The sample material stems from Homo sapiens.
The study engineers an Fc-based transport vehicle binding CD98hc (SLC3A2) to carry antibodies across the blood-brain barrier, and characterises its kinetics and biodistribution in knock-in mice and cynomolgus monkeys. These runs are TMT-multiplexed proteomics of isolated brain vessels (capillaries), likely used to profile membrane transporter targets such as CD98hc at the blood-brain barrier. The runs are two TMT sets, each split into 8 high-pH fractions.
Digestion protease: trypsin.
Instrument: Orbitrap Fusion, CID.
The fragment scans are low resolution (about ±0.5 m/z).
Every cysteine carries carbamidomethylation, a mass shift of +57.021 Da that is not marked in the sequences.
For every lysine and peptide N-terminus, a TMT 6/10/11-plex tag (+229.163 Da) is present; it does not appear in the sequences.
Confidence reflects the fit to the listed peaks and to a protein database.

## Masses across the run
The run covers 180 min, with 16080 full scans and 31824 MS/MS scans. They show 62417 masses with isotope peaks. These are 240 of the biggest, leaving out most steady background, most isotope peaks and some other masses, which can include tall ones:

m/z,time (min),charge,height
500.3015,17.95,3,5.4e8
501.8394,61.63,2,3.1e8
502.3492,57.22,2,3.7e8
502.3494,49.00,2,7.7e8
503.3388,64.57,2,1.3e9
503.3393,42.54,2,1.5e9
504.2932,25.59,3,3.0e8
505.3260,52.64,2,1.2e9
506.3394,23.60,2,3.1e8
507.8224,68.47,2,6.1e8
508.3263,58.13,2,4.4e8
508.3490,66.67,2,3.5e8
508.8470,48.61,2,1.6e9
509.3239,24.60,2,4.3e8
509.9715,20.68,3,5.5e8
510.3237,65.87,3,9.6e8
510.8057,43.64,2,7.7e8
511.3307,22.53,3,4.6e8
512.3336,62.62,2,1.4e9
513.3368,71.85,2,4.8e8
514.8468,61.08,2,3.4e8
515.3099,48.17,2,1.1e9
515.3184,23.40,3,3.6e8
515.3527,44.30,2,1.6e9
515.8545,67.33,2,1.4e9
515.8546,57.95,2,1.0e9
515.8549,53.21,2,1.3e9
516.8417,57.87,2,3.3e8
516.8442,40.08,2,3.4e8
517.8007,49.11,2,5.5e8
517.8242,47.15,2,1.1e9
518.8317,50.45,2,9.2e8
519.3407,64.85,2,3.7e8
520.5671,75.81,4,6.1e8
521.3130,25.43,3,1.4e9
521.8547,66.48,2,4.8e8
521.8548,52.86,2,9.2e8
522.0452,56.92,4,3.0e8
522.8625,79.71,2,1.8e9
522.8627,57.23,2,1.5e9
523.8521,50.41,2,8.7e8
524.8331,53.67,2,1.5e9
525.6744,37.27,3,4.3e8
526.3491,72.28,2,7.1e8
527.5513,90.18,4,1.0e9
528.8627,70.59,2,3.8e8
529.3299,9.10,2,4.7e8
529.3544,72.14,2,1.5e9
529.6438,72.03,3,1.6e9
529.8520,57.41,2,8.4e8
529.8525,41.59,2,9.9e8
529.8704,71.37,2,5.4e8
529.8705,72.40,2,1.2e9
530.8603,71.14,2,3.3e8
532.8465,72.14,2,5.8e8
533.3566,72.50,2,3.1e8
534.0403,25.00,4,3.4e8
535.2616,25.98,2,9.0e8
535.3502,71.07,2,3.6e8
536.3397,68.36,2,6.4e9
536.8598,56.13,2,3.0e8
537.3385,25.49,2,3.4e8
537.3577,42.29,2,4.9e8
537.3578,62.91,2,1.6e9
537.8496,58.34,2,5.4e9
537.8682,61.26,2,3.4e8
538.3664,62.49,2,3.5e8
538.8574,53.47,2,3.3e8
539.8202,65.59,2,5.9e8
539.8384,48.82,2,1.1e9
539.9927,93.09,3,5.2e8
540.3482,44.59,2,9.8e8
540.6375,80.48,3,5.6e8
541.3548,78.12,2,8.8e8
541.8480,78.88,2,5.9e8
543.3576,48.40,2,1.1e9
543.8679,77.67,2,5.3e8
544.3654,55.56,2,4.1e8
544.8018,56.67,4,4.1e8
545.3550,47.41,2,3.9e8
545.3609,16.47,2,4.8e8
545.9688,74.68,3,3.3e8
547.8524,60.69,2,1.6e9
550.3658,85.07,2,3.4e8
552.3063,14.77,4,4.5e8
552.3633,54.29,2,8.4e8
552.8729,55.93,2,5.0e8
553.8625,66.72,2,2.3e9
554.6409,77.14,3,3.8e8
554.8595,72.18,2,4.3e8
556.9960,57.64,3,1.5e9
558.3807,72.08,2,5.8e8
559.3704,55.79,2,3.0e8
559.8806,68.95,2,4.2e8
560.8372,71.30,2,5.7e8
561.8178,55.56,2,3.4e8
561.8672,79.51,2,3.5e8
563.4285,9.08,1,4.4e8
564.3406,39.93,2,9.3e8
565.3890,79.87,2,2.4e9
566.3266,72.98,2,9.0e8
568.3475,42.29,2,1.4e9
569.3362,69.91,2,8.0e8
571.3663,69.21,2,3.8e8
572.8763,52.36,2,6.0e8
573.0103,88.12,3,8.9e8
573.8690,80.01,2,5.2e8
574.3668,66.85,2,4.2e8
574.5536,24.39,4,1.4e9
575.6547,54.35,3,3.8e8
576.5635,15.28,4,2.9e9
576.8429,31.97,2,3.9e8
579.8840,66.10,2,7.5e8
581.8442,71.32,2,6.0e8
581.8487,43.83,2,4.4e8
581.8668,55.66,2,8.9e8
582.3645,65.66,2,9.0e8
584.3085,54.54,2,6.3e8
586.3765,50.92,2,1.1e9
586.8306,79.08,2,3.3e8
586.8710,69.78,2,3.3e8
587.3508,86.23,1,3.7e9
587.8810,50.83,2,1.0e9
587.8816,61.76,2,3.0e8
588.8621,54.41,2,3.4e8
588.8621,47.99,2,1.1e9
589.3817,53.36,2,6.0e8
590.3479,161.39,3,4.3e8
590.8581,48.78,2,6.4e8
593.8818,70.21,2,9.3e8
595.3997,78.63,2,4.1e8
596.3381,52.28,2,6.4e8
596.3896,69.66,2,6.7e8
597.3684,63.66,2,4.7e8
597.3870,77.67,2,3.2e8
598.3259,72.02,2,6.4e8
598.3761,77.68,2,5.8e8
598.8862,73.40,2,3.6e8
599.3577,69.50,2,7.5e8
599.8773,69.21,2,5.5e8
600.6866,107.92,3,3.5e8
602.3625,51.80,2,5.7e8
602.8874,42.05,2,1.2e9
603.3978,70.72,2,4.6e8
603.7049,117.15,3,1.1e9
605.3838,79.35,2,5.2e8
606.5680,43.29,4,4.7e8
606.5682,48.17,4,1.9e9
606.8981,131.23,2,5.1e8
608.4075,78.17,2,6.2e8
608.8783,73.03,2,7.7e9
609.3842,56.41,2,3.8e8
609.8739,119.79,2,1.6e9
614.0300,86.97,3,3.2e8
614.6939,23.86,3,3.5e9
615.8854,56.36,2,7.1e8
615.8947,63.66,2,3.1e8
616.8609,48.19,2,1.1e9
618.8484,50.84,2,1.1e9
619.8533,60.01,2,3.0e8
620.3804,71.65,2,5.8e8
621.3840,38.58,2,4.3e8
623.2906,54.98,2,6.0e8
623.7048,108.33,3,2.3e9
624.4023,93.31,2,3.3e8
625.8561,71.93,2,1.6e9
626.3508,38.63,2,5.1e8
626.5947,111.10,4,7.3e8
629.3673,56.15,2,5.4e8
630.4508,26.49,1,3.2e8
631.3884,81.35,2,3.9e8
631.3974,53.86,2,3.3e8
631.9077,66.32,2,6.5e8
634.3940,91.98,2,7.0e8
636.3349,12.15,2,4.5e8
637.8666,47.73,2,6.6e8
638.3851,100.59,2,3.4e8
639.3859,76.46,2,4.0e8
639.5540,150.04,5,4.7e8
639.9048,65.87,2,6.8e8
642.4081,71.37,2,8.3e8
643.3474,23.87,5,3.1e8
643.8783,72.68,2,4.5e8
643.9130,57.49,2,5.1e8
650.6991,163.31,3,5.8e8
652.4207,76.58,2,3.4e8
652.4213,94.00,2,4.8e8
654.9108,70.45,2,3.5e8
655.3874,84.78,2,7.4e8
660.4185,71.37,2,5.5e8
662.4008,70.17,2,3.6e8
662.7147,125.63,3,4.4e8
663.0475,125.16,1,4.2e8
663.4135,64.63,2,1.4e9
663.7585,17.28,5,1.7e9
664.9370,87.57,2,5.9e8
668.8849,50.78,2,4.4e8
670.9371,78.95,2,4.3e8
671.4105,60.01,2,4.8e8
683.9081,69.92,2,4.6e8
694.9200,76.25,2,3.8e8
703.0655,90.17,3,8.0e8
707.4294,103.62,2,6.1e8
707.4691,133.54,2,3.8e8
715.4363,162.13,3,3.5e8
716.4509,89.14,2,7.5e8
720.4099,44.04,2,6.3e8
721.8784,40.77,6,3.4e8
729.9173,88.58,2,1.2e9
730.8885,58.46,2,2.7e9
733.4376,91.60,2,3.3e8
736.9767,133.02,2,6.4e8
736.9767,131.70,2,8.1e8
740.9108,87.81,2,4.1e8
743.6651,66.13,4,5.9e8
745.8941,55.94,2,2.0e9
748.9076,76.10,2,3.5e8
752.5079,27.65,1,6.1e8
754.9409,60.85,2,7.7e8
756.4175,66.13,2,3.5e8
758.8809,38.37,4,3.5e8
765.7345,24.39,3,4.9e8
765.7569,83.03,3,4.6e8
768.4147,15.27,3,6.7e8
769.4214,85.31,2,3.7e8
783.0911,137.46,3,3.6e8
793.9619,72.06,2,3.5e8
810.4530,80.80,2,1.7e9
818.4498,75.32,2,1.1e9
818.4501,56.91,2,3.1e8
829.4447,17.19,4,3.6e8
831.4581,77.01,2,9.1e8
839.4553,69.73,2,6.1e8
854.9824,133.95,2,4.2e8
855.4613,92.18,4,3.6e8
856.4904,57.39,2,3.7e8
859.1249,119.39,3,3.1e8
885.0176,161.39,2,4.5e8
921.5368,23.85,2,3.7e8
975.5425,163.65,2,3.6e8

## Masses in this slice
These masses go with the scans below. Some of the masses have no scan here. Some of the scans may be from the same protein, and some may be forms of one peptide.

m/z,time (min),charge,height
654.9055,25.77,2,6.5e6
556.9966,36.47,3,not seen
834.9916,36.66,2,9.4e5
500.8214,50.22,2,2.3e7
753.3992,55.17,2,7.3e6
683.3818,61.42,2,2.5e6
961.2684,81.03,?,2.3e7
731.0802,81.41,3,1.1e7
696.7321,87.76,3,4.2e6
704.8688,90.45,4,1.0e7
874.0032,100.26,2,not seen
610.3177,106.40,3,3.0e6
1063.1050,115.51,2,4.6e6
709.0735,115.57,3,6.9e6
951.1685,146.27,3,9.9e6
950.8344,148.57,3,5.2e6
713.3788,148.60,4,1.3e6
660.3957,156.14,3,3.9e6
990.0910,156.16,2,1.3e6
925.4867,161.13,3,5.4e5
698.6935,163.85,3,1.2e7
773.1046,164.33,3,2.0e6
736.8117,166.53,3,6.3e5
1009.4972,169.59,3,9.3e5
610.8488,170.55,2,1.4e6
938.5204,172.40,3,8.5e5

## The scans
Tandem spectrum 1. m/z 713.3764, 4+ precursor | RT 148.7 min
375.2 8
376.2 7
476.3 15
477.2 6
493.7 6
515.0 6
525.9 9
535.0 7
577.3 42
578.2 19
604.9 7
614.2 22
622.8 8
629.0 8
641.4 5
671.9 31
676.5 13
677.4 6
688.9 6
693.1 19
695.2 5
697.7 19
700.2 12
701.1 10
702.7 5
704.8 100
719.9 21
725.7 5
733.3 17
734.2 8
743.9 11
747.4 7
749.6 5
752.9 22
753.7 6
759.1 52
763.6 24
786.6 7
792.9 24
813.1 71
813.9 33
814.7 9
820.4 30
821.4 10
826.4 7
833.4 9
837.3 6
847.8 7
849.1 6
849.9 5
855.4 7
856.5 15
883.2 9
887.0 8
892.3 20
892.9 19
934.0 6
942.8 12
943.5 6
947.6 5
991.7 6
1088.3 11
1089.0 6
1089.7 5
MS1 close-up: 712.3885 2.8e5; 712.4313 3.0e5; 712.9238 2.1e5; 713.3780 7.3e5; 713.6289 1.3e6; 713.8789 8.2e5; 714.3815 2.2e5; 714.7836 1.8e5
Labelled peaks: y3 +SLR = 375.2, y4 +T = 476.3, y5 +T = 577.3, y6 +V = 676.5, y7 +G = 733.3, y8 +S = 820.4, y12^2 = 614.2, y14^2 +LV = 719.9, b12^2 = 763.6, b13^2 +V = 813.1, b14^2 +S = 856.5, b15^2 +A = 892.3, b16^2 +T = 942.8, b19^2 +M(ox)SG = 1088.3, y17-18^2 = 892.9, b15-18^2 = 883.2, y15^3 or y10-18^2 = 525.9, y4 iso1 = 477.2, y5 iso1 = 578.2, y6 iso1 = 677.4, y7 iso1 = 734.2, y8 iso1 = 821.4
Sequence: LATPTYGDLNHLVSATM(ox)SGVTTSLR
Match confidence: secure
Source protein: Tubulin beta-3 chain (TUBB3, Q13509)

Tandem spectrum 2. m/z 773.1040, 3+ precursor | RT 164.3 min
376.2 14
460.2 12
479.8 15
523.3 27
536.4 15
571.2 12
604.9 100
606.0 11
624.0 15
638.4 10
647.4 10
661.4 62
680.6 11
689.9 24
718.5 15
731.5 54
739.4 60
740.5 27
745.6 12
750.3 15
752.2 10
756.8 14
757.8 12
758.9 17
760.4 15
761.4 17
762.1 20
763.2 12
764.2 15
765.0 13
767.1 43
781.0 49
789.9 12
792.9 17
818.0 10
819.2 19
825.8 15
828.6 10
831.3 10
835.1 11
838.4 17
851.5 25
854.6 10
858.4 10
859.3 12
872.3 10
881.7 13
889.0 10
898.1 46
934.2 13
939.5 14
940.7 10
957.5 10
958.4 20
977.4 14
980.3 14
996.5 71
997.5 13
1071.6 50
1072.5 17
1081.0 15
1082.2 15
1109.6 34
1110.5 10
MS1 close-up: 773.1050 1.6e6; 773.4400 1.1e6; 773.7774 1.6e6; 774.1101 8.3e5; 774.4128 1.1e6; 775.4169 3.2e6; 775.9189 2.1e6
Labelled peaks: y1 +K = 376.2, y2 +F = 523.3, y3 +D = 638.4, y4 +T = 739.4, y5 +V = 838.4, y6 +T = 939.5, y7 +G = 996.5, y8 +L = 1109.6, y9^2 +H = 624.0, b5 = 859.3, b6 +V = 958.4, b7 +L = 1071.6, b8^2 +H = 604.9, b9^2 +L = 661.4, b10^2 +G = 689.9, b12^2 +TV = 789.9, b14^2 +TD = 898.1, b12-18^2 = 781.0, b14-18^2 = 889.0, b4 or b11-18^2 = 731.5, precursor-18^3 = 767.1, y7 iso1 = 997.5, b7 iso1 = 1072.5, y8 iso1 = 1110.5
Sequence: EVICQVLHLGTVTDFK
Match confidence: secure
Source protein: OX-2 membrane glycoprotein (CD200, P41217)

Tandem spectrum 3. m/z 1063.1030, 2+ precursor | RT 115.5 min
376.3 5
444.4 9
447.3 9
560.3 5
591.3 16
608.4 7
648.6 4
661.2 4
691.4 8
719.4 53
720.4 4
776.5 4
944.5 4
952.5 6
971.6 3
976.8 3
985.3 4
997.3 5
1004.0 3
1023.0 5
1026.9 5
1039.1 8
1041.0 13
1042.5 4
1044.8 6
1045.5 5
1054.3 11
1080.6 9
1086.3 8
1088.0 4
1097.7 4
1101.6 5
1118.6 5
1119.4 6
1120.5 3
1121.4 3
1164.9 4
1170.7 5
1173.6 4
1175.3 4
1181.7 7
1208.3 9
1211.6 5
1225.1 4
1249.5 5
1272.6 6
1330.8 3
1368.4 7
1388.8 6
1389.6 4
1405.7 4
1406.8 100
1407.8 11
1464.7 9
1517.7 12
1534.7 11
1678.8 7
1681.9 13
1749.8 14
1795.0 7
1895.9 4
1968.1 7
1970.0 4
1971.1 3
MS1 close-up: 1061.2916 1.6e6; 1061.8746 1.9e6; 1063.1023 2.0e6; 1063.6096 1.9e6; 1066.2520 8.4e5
Labelled peaks: y1 +K = 376.3, y2 +A = 447.3, y3 +L = 560.3, y4 +T = 661.2, y6 +YQ = 952.5, y8 +GA = 1080.6, y9 +T = 1181.7, y11 +PQ = 1406.8, y12 +Q = 1534.7, y13 +F = 1681.9, y14 +L = 1795.0, b2 +TL = 444.4, b3 +F = 591.3, b4 +Q = 719.4, b6 +PQ = 944.5, b7 +T = 1045.5, b9 +GA = 1173.6, b11 +YQ = 1464.7, b13 +TL = 1678.8, b14 +A = 1749.8, y11-18 = 1388.8, y12-17 = 1517.7, a4 = 691.4, precursor-18^2 = 1054.3, b4 iso1 = 720.4, y11 iso1 = 1407.8
Sequence: TLFQPQTGAYQTLAK
Match confidence: secure
Source protein: Protein transport protein Sec24C (SEC24C, P53992)

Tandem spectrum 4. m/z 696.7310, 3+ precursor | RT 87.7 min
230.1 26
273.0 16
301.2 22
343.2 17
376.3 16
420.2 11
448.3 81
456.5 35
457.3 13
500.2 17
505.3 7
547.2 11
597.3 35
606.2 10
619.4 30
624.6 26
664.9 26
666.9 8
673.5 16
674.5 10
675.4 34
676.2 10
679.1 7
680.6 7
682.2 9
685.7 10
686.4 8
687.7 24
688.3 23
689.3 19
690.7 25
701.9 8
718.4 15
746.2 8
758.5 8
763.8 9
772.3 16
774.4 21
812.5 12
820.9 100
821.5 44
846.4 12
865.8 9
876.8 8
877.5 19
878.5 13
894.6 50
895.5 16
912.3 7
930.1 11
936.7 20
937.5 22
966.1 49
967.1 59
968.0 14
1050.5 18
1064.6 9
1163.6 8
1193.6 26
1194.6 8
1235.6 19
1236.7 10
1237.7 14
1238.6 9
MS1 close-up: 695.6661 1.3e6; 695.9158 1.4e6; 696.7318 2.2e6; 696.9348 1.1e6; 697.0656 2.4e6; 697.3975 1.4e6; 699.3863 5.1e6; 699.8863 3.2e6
Labelled peaks: y1 +K = 376.3, y2 +E = 505.3, y6^2 = 500.2, y8 +PP = 1193.6, y8^2 = 597.3, y9^2 +R = 675.4, y11^2 +PP = 772.3, y12^2 +P = 820.9, y13^2 +F = 894.6, b1 +A = 301.2, b2 +F = 448.3, b6-18 = 877.5, a2 = 420.2, b6-18 iso1 = 878.5, y8 iso1 = 1194.6
Sequence: AFPPPRPPPPNWEK
Match confidence: secure
Source protein: Protein Shroom4 (SHROOM4, Q9ULL8)

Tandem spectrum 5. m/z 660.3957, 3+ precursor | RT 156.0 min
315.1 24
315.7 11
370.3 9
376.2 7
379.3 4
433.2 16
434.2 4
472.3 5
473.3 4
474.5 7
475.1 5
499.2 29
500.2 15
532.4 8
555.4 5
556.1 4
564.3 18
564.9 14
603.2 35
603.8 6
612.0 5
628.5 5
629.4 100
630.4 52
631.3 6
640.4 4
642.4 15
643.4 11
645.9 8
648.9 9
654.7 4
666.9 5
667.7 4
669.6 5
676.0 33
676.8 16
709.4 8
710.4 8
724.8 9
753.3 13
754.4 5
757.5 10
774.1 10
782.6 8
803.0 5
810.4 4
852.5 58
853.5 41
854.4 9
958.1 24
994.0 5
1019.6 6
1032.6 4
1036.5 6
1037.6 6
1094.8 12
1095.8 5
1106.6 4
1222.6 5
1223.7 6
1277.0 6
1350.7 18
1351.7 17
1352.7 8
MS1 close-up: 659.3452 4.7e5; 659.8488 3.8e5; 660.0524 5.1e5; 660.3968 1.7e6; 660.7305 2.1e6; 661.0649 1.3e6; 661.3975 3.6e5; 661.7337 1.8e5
Labelled peaks: y1 +K = 376.2, y2 +G = 433.2, y3 +V = 532.4, y4 +P = 629.4, y4^2 = 315.1, y5 +Q = 757.5, y5^2 = 379.3, y6^2 +W = 472.3, y8^2 +PS = 564.3, y10^2 +PL = 669.6, b4 = 642.4, b6 +PL = 852.5, b8 +PS = 1036.5, b9 +W = 1222.6, b10 +Q = 1350.7, b10^2 = 676.0, b11^2 +P = 724.8, b12^2 +V = 774.1, y8-18^2 = 555.4, y9-17 = 1223.7, b9-18^2 = 603.2, b10-18^2 = 666.9, b5^2 or y5-18^2 = 370.3, y2 iso1 = 434.2, y4 iso1 = 630.4, b6 iso1 = 853.5, b10 iso1 = 1351.7
Sequence: VELAPLPSWQPVGK
Match confidence: secure
Source protein: Intercellular adhesion molecule 1 (ICAM1, P05362)

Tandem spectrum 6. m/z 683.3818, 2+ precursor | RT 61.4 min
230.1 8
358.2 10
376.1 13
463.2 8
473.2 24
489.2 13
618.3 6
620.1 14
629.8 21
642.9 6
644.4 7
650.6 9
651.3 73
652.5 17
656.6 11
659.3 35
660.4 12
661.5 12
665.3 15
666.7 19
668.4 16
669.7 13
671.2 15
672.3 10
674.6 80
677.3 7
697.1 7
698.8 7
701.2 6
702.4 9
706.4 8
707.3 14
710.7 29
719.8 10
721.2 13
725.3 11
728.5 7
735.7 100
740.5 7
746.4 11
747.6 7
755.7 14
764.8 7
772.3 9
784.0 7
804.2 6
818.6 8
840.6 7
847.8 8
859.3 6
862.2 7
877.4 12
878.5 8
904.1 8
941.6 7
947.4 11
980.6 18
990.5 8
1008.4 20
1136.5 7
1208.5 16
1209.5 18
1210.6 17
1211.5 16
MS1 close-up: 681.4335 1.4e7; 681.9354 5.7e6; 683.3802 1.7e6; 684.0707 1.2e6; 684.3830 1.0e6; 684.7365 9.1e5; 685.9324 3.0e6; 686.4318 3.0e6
Labelled peaks: y1 +K = 376.1, y2 +S = 463.2, y4 +PV = 659.3, y5 +S = 746.4, y6 +M = 877.4, y7 +M = 1008.4, b2 +QM = 489.2, b3 +M = 620.1, b4 +S = 707.3, b5 +P = 804.2, y6-18 = 859.3, b1 or y1-18 = 358.2, b7 or y7-18 = 990.5, precursor-18^2 = 674.6, y4 iso1 = 660.4, y6 iso1 = 878.5
Sequence: QMMSPVSK
Match confidence: probable
Source protein: Angiomotin-like protein 1 (AMOTL1, Q8IY63)

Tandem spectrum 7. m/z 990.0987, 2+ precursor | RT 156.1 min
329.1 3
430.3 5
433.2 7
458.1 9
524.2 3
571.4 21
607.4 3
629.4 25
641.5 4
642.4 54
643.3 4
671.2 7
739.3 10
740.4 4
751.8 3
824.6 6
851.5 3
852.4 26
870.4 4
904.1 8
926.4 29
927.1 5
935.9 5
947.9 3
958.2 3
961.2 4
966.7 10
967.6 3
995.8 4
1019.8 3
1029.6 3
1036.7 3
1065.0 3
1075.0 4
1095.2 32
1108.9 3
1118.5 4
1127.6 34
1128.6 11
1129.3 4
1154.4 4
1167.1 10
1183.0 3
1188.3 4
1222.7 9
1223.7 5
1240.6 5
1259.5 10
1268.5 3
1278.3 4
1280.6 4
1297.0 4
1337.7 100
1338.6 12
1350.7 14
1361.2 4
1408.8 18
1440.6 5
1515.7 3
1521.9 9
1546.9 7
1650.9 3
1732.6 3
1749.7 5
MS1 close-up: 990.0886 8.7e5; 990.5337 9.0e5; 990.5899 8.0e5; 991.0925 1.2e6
The same neutral mass as scan 5, at another charge and at about the same time. Shared peaks include scan 5's b4, b6, b8, b10, y2 and y4.
Labelled peaks: y2 +GK = 433.2, y4 +PV = 629.4, y8 = 1127.6, y9 +L = 1240.6, y10 +P = 1337.7, y11 +A = 1408.8, y12 +L = 1521.9, y13 +E = 1650.9, b1 +V = 329.1, b2 +E = 458.1, b3 +L = 571.4, b4 +A = 642.4, b5 +P = 739.3, b6 +L = 852.4, b8 +PS = 1036.7, b10 +WQ = 1350.7, b12 +PV = 1546.9, y6-17 = 926.4, a2 = 430.3, a6 = 824.6, b9 or y9-18 = 1222.7, b4 iso1 = 643.3, y8 iso1 = 1128.6, y10 iso1 = 1338.6
Sequence: VELAPLPSWQPVGK
Match confidence: probable
Source protein: Intercellular adhesion molecule 1 (ICAM1, P05362)

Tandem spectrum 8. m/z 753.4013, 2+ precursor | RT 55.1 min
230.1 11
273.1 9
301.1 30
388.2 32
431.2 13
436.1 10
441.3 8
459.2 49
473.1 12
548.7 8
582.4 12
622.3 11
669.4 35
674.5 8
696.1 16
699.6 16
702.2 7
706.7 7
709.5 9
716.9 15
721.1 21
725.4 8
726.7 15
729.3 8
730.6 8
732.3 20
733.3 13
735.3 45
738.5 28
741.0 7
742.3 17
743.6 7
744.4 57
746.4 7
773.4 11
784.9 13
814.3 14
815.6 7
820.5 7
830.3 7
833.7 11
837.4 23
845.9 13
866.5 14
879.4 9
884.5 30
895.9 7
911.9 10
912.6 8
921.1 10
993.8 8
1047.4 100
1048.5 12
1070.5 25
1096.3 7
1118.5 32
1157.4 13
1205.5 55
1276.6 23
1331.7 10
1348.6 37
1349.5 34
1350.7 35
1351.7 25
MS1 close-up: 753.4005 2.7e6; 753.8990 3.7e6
Labelled peaks: y4 = 436.1, y5 +W = 622.3, y7 +SQ = 837.4, y9 +PI = 1047.4, y10 +A = 1118.5, y11 +S = 1205.5, b1 +A = 301.1, b2 +S = 388.2, b3 +A = 459.2, b5 +PI = 669.4, b7 +SQ = 884.5, b8 +W = 1070.5, b9 +S = 1157.4, b11 +SS = 1331.7, y6-18 = 732.3, b3-18 = 441.3, b6-18 = 738.5, b7-18 = 866.5, a1 = 273.1, a3 = 431.2, precursor-18^2 = 744.4, y9 iso1 = 1048.5
Sequence: ASAPISQWSSSR
Match confidence: secure
Source protein: Myc target protein 1 (MYCT1, Q8N699)

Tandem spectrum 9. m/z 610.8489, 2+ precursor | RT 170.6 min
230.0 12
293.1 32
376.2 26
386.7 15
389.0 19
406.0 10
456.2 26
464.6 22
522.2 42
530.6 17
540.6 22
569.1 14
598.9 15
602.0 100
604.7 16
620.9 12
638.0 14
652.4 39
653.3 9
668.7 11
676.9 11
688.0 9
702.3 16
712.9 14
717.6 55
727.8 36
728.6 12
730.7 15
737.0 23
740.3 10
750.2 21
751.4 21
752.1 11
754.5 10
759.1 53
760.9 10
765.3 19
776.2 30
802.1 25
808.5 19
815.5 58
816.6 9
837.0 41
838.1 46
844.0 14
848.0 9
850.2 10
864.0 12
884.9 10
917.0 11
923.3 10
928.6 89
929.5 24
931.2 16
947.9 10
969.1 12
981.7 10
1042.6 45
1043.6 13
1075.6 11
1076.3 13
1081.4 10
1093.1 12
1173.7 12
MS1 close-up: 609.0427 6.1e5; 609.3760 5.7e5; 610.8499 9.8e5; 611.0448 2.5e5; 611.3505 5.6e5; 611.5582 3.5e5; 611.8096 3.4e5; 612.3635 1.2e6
Labelled peaks: y2 +NC = 293.1, y3 +L = 406.0, y4 +Y = 569.1, y6 +PV = 765.3, b2 +LL = 456.2, b4 +PV = 652.4, b5 +Y = 815.5, b6 +L = 928.6, b7 +N = 1042.6, precursor-18^2 = 602.0, b4 iso1 = 653.3, b5 iso1 = 816.6, b6 iso1 = 929.5, b7 iso1 = 1043.6
Sequence: LLPVYLNC
Match confidence: secure
Source protein: Protein transport protein Sec24C (SEC24C, P53992)

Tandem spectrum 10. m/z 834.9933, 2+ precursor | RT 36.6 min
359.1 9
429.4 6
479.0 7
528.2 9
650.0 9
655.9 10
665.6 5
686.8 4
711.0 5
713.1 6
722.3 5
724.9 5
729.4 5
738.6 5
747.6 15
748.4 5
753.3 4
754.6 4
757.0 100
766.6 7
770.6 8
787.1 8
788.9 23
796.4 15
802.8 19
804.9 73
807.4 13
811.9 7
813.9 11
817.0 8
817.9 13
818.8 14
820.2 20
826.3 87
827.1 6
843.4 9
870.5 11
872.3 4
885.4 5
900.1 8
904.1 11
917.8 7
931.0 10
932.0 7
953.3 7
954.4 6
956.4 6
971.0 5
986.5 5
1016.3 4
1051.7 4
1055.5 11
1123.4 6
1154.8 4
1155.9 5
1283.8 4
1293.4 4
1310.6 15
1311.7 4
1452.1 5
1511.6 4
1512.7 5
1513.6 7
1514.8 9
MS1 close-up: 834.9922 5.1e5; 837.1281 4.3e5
Labelled peaks: y3 +PSR = 359.1, b4 = 528.2, b6 +SN = 729.4, b7 +N = 843.4, b8 +I = 956.4, b9 +V = 1055.5, b11 +VR = 1310.6, b11^2 = 655.9
Sequence: GAAVSNNIVVRPSR
Match confidence: probable
Source protein: Neuronal cell adhesion molecule (NRCAM, Q92823)

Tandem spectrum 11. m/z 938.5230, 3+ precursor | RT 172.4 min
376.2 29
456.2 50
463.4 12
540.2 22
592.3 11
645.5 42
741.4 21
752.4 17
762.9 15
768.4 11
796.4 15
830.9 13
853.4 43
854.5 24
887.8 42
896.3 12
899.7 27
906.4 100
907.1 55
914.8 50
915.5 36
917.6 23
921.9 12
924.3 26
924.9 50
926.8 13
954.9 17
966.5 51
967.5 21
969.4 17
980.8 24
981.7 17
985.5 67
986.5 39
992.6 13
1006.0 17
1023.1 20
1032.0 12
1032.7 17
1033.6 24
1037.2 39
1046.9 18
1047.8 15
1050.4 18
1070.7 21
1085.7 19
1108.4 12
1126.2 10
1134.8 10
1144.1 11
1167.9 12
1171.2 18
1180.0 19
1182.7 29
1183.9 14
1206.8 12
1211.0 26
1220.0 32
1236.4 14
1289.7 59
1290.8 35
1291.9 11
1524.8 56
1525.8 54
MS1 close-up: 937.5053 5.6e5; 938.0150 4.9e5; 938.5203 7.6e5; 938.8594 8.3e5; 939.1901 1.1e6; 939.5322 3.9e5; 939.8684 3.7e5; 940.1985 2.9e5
Labelled peaks: y1 +K = 376.2, y2 +S = 463.4, y3 +E = 592.3, y4 +C = 752.4, y5 +T = 853.4, y6 +L = 966.5, y7^2 +I = 540.2, y9 +PL = 1289.7, y9^2 = 645.5, y14^2 = 914.8, y16^2 +PF = 1037.2, y19^2 +PST = 1180.0, y20^2 +I = 1236.4, b2 +II = 456.2, b5 +PST = 741.4, b7 +PF = 985.5, b12 = 1524.8, b12^2 = 762.9, b15^2 +PLI = 924.9, b20^2 = 1220.0, a9 = 1182.7, y5 iso1 = 854.5, b7 iso1 = 986.5, y9 iso1 = 1290.8, b12 iso1 = 1525.8
Sequence: IIPSTPFPQEGQPLILTCESK
Match confidence: secure
Source protein: Cell adhesion molecule 2 (CADM2, Q8N3J6)

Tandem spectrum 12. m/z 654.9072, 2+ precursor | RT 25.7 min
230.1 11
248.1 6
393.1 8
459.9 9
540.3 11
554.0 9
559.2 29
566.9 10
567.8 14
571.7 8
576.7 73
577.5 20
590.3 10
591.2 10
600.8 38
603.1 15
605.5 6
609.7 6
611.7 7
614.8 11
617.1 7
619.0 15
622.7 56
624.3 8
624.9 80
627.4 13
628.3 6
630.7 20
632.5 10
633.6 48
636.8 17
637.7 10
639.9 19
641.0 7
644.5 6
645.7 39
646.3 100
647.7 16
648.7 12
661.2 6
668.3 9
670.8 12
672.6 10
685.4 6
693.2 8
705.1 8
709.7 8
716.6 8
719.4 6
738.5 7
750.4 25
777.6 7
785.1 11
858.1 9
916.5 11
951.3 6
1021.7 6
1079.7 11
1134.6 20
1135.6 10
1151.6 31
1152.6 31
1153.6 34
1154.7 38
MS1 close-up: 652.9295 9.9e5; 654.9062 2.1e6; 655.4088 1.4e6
Labelled peaks: y5 = 559.2, y6 +K = 916.5, b1 +Y = 393.1, b2 +K = 750.4, b5 +PSS = 1021.7, b6 +L = 1134.6, b6^2 = 567.8, precursor-18^2 = 645.7, b6 iso1 = 1135.6
Sequence: YKPSSLR
Match confidence: uncertain
Source protein: NADH dehydrogenase [ubiquinone] 1 beta subcomplex subunit 4 (NDUFB4, O95168), if the peptide is right

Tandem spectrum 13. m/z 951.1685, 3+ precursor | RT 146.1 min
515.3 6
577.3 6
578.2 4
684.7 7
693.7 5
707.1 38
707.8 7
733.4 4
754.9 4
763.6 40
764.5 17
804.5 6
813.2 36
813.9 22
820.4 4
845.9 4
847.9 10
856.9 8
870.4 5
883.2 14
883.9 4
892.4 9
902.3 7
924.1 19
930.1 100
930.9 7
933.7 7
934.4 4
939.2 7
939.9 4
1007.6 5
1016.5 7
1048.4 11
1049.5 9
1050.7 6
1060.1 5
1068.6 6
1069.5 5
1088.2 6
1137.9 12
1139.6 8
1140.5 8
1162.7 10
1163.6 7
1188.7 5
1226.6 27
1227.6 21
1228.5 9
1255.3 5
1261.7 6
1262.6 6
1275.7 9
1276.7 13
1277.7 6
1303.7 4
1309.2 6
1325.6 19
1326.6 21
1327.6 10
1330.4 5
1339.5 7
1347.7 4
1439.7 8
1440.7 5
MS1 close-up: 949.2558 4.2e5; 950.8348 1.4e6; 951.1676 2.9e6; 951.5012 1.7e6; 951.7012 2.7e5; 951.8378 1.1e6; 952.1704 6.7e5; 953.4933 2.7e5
Labelled peaks: y5 = 577.3, y7 +GV = 733.4, y8 +S = 820.4, y10 +TM(ox) = 1068.6, y11 +A = 1139.6, y12 +S = 1226.6, y13 +V = 1325.6, y16^2 +N(deam)HL = 845.9, y24^2 = 1255.3, b3 +LAT = 515.3, b7 = 933.7, b8 +D = 1048.4, b10 +LN(deam) = 1276.7, b12^2 +HL = 763.6, b13^2 +V = 813.2, b14^2 +S = 856.9, b15^2 +A = 892.4, b17^2 +TM(ox) = 1016.5, b18^2 +S = 1060.1, b20^2 +GV = 1137.9, b21^2 +T = 1188.7, b14-18^2 = 847.9, b11^2 or b18^3 = 707.1, b8 iso1 = 1049.5, y10 iso1 = 1069.5, y12 iso1 = 1227.6, b10 iso1 = 1277.7
Sequence: LATPTYGDLN(deam)HLVSATM(ox)SGVTTSLR
Match confidence: uncertain
Could also be: LATPTYGDLNHLVSATM(ox)SGVTTSLR selected as M+1 - outside chance
Source protein: Tubulin beta-3 chain (TUBB3, Q13509), if the peptide is right

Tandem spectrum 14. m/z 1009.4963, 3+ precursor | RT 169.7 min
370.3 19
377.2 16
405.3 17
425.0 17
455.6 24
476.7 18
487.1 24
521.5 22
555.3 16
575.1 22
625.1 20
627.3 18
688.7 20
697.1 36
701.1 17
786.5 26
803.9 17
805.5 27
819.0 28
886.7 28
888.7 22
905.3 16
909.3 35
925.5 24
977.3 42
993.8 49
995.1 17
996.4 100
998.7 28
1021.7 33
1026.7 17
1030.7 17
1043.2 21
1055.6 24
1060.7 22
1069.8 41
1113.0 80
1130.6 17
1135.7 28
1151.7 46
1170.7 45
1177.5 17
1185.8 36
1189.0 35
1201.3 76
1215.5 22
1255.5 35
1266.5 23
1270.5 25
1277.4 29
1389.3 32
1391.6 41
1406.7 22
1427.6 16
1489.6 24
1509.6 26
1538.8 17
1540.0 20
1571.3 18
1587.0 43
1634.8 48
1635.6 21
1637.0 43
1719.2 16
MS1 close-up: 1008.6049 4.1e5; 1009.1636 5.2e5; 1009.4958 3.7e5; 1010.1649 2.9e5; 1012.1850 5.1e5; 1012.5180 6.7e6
Labelled peaks: y3 +SYR = 425.0, y5 +LS = 625.1, y9 = 1021.7, y10 +N = 1135.7, y14 = 1634.8, y15^2 +H = 886.7, b6 = 909.3, b10 = 1391.6, b19^2 = 1201.3, y14 iso1 = 1635.6
Sequence: TSFSWATPFHPCLENPALDLSSYR selected as M+1
Match confidence: uncertain
Source protein: Protein Shroom4 (SHROOM4, Q9ULL8), if the peptide is right

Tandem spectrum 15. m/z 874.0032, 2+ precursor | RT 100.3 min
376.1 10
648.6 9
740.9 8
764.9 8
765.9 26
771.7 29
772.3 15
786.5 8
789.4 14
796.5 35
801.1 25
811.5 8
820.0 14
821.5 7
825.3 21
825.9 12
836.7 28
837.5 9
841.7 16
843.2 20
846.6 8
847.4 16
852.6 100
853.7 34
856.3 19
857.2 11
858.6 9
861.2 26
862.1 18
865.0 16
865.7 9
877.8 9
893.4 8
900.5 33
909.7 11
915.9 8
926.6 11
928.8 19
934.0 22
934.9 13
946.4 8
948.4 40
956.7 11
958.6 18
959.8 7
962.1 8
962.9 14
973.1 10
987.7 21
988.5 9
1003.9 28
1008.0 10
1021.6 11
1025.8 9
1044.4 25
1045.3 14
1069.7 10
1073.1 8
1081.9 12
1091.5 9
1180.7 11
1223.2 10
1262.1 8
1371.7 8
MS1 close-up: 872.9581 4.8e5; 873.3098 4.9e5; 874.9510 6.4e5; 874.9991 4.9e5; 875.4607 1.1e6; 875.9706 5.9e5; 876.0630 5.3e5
Labelled peaks: y1 +K = 376.1, y4 +NWI = 789.4, y7 +LYD = 1180.7, b6 = 958.6, b9 +NWI = 1371.7, precursor-18^2 = 865.0, b6 iso1 = 959.8
Sequence: TVHLYDNWIK
Match confidence: probable
Source protein: Very long chain fatty acid elongase 7 (ELOVL7, A1L3X0)

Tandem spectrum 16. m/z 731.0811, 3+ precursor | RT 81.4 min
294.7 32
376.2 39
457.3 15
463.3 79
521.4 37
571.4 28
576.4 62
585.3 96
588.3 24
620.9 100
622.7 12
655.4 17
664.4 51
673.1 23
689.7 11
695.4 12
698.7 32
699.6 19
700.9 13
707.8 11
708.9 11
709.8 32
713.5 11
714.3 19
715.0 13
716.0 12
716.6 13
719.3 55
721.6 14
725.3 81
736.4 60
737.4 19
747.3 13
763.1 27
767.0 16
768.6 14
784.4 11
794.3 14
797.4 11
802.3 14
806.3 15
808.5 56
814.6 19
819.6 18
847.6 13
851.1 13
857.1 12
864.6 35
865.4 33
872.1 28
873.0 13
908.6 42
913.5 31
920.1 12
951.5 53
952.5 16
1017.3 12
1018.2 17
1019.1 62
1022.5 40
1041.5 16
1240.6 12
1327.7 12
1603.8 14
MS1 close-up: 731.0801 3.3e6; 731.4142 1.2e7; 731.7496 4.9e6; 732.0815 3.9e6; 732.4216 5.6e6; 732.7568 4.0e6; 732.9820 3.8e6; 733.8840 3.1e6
Labelled peaks: y1 +K = 376.2, y2 +S = 463.3, y3 +L = 576.4, y4 +C = 736.4, y6 +SQ = 951.5, y7 +A = 1022.5, y10^2 +VQQ = 689.7, y12 +LL = 1603.8, y12^2 = 802.3, b3 +SRD = 588.3, b3^2 = 294.7, b6 +LLV = 913.5, b6^2 = 457.3, b7 +Q = 1041.5, b7^2 = 521.4, b8^2 +Q = 585.3, b9 +A = 1240.6, b9^2 = 620.9, b10 +S = 1327.7, b10^2 = 664.4, b12^2 +QC = 808.5, b14^2 +LS = 908.6, y13-18^2 = 851.1, b5-17 = 797.4, b10-18^2 = 655.4, b11-18^2 or y4-17 = 719.3, y5 or b13^2 = 864.6, precursor-18^3 = 725.3, y4 iso1 = 737.4, y6 iso1 = 952.5
Sequence: SRDLLVQQASQCLSK
Match confidence: secure
Source protein: Heterogeneous nuclear ribonucleoprotein U-like protein 2 (HNRNPUL2, Q1KMD3)

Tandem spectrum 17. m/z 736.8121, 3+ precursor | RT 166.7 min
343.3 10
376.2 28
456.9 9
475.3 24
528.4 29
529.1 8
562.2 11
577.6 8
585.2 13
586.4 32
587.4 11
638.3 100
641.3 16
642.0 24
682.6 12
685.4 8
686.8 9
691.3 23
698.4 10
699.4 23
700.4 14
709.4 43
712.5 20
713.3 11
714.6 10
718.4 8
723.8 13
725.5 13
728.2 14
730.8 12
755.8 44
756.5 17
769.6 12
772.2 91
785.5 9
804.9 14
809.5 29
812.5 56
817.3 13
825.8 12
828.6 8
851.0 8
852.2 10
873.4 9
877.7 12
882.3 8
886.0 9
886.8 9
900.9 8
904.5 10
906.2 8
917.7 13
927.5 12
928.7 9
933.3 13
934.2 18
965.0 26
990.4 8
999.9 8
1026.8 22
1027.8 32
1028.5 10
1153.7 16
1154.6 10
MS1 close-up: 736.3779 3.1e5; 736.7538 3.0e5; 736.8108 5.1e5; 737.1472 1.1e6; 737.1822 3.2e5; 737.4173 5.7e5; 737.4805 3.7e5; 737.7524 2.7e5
Labelled peaks: y1 +K = 376.2, y3 +PL = 586.4, y4 +L = 699.4, y5 +E = 828.6, y6 +V = 927.5, y8 +PE = 1153.7, b1 +L = 343.3, b4 +LEI = 698.4, b5^2 +K = 528.4, b7^2 +PE = 641.3, b3 or y11^3 = 585.2, b9^2 or y9^2 = 755.8, y3 iso1 = 587.4, y8 iso1 = 1154.6
Sequence: LLEIKPEVELPLK
Match confidence: secure
Source protein: Zinc finger protein DPF3 (DPF3, Q92784)

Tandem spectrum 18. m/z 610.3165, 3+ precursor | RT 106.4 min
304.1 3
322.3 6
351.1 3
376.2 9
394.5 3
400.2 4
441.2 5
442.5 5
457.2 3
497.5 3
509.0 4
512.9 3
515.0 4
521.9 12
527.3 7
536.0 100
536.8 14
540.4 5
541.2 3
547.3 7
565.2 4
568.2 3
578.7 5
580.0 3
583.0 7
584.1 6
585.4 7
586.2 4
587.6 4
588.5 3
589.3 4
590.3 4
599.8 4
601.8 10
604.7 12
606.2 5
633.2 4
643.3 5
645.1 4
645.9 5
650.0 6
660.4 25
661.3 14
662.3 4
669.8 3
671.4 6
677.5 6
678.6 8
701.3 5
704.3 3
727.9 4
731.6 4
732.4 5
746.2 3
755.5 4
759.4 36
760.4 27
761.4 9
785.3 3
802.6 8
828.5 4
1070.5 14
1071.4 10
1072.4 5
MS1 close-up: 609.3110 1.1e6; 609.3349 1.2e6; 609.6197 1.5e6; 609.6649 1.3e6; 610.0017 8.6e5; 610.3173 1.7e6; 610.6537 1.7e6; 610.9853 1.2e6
Labelled peaks: y2 +ER = 304.1, y3 +H = 441.2, y4 +V = 540.4, y5 +M = 671.4, y6 +N = 785.3, y9 +PGM = 1070.5, y9^2 = 536.0, y10^2 +V = 585.4, b3 +MSV = 547.3, b4 +I = 660.4, b5 +V = 759.4, b7^2 +PG = 457.2, precursor-18^3 = 604.7, b4 iso1 = 661.3, y9 iso1 = 1071.4
Sequence: MSVIVPGMNMVHER
Match confidence: secure
Source protein: Tubby protein homolog (TUB, P50607)

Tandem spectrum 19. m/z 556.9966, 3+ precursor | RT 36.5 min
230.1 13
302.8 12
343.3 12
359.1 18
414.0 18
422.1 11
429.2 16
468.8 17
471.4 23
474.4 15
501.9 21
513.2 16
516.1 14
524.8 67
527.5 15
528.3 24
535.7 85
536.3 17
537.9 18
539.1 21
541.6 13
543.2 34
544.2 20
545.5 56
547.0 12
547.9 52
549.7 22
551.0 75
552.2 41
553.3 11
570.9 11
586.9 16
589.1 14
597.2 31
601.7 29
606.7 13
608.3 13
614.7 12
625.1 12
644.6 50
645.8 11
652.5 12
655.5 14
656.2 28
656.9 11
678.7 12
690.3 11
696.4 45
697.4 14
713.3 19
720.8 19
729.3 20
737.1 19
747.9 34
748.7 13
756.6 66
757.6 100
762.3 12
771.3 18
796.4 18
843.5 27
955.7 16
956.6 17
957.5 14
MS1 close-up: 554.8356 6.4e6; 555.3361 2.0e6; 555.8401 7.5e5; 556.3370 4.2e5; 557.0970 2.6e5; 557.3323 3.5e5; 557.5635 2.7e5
The same neutral mass as scan 10, at another charge and at about the same time. Recurring here: that scan's b6, b7 and y3.
Labelled peaks: y3 +PSR = 359.1, y6 +VVR = 713.3, y7^2 +I = 414.0, b3 +GAA = 429.2, b6 +VSN = 729.3, b7 +N = 843.5, b7^2 = 422.1, b13^2 = 747.9, b4 or b9^2 = 528.3, y12^2 or b11^2 = 656.2, precursor-18^3 = 551.0
Sequence: GAAVSNNIVVRPSR
Match confidence: secure
Source protein: Neuronal cell adhesion molecule (NRCAM, Q92823)

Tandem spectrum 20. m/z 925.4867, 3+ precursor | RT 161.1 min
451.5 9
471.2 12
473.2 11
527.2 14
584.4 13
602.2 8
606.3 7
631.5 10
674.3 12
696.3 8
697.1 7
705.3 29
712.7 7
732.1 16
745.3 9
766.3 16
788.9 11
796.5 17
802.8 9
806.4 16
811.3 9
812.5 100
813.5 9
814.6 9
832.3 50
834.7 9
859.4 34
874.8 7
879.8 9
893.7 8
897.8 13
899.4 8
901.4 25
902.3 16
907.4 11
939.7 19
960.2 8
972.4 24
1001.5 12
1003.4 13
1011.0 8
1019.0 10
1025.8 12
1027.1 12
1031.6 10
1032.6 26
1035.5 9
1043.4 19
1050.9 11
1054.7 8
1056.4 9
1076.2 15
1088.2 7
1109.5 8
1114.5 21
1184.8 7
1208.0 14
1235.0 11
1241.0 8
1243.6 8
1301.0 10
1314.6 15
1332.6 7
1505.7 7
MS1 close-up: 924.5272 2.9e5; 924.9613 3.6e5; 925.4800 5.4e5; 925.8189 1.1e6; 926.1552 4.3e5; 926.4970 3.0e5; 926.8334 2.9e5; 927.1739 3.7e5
Labelled peaks: y4 = 527.2, y5 +F = 674.3, y6 +A = 745.3, y7 +N = 859.4, y8 +I = 972.4, y9 +A = 1043.4, y10 +A = 1114.5, y11 +E = 1243.6, y12 +A = 1314.6, y19^2 = 1035.5, y22^3 +AFV = 796.5, b4 = 606.3, b5 +V = 705.3, b6 +T = 806.4, b8 +LL = 1032.6, b11 +NGE = 1332.6, b13^2 +QA = 766.3, b19^2 = 1050.9
Sequence: GTAFVTLLNGEQAEAAINAFHQSR
Match confidence: secure
Source protein: Ribonucleoprotein PTB-binding 1 (RAVER1, Q8IY67)

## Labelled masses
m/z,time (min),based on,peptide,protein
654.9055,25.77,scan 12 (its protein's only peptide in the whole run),YKPSSLR (only a guess),"NDUFB4, if the peptide is right (rests on one peptide)"
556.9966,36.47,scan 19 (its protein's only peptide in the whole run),GAAVSNNIVVRPSR,NRCAM (rests on one peptide)
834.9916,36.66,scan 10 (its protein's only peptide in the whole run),GAAVSNNIVVRPSR,NRCAM (rests on one peptide)
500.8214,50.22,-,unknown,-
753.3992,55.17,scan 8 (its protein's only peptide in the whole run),ASAPISQWSSSR,MYCT1 (rests on one peptide)
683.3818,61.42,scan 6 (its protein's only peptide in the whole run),QMMSPVSK,AMOTL1 (rests on one peptide)
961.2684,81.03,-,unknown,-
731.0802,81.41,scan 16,SRDLLVQQASQCLSK,HNRNPUL2
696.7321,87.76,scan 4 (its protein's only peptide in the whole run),AFPPPRPPPPNWEK,SHROOM4 (rests on one peptide)
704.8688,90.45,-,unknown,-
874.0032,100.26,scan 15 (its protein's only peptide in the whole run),TVHLYDNWIK,ELOVL7 (rests on one peptide)
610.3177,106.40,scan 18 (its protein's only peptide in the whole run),MSVIVPGMNMVHER,TUB (rests on one peptide)
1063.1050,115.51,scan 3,TLFQPQTGAYQTLAK,SEC24C
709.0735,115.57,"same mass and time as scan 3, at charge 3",TLFQPQTGAYQTLAK,SEC24C
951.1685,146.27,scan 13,LATPTYGDLN(deam)HLVSATM(ox)SGVTTSLR (only a guess),"TUBB3, if the peptide is right"
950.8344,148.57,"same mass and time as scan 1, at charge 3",LATPTYGDLNHLVSATM(ox)SGVTTSLR,TUBB3
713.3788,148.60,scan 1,LATPTYGDLNHLVSATM(ox)SGVTTSLR,TUBB3
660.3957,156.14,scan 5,VELAPLPSWQPVGK,ICAM1
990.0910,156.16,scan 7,VELAPLPSWQPVGK,ICAM1
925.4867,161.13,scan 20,GTAFVTLLNGEQAEAAINAFHQSR,RAVER1
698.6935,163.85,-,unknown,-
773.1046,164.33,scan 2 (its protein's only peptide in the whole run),EVICQVLHLGTVTDFK,CD200 (rests on one peptide)
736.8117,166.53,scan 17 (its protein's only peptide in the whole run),LLEIKPEVELPLK,DPF3 (rests on one peptide)
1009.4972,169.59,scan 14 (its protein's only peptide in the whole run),TSFSWATPFHPCLENPALDLSSYR selected as M+1 (uncertain),"SHROOM4, if the peptide is right (rests on one peptide)"
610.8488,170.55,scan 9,LLPVYLNC,SEC24C
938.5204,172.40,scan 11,IIPSTPFPQEGQPLILTCESK,CADM2

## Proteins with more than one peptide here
- Scans 3 and 9: 2 peptides of Protein transport protein Sec24C (SEC24C, P53992). These scans cover residues 671-685 and 903-910 of its 1094 residues.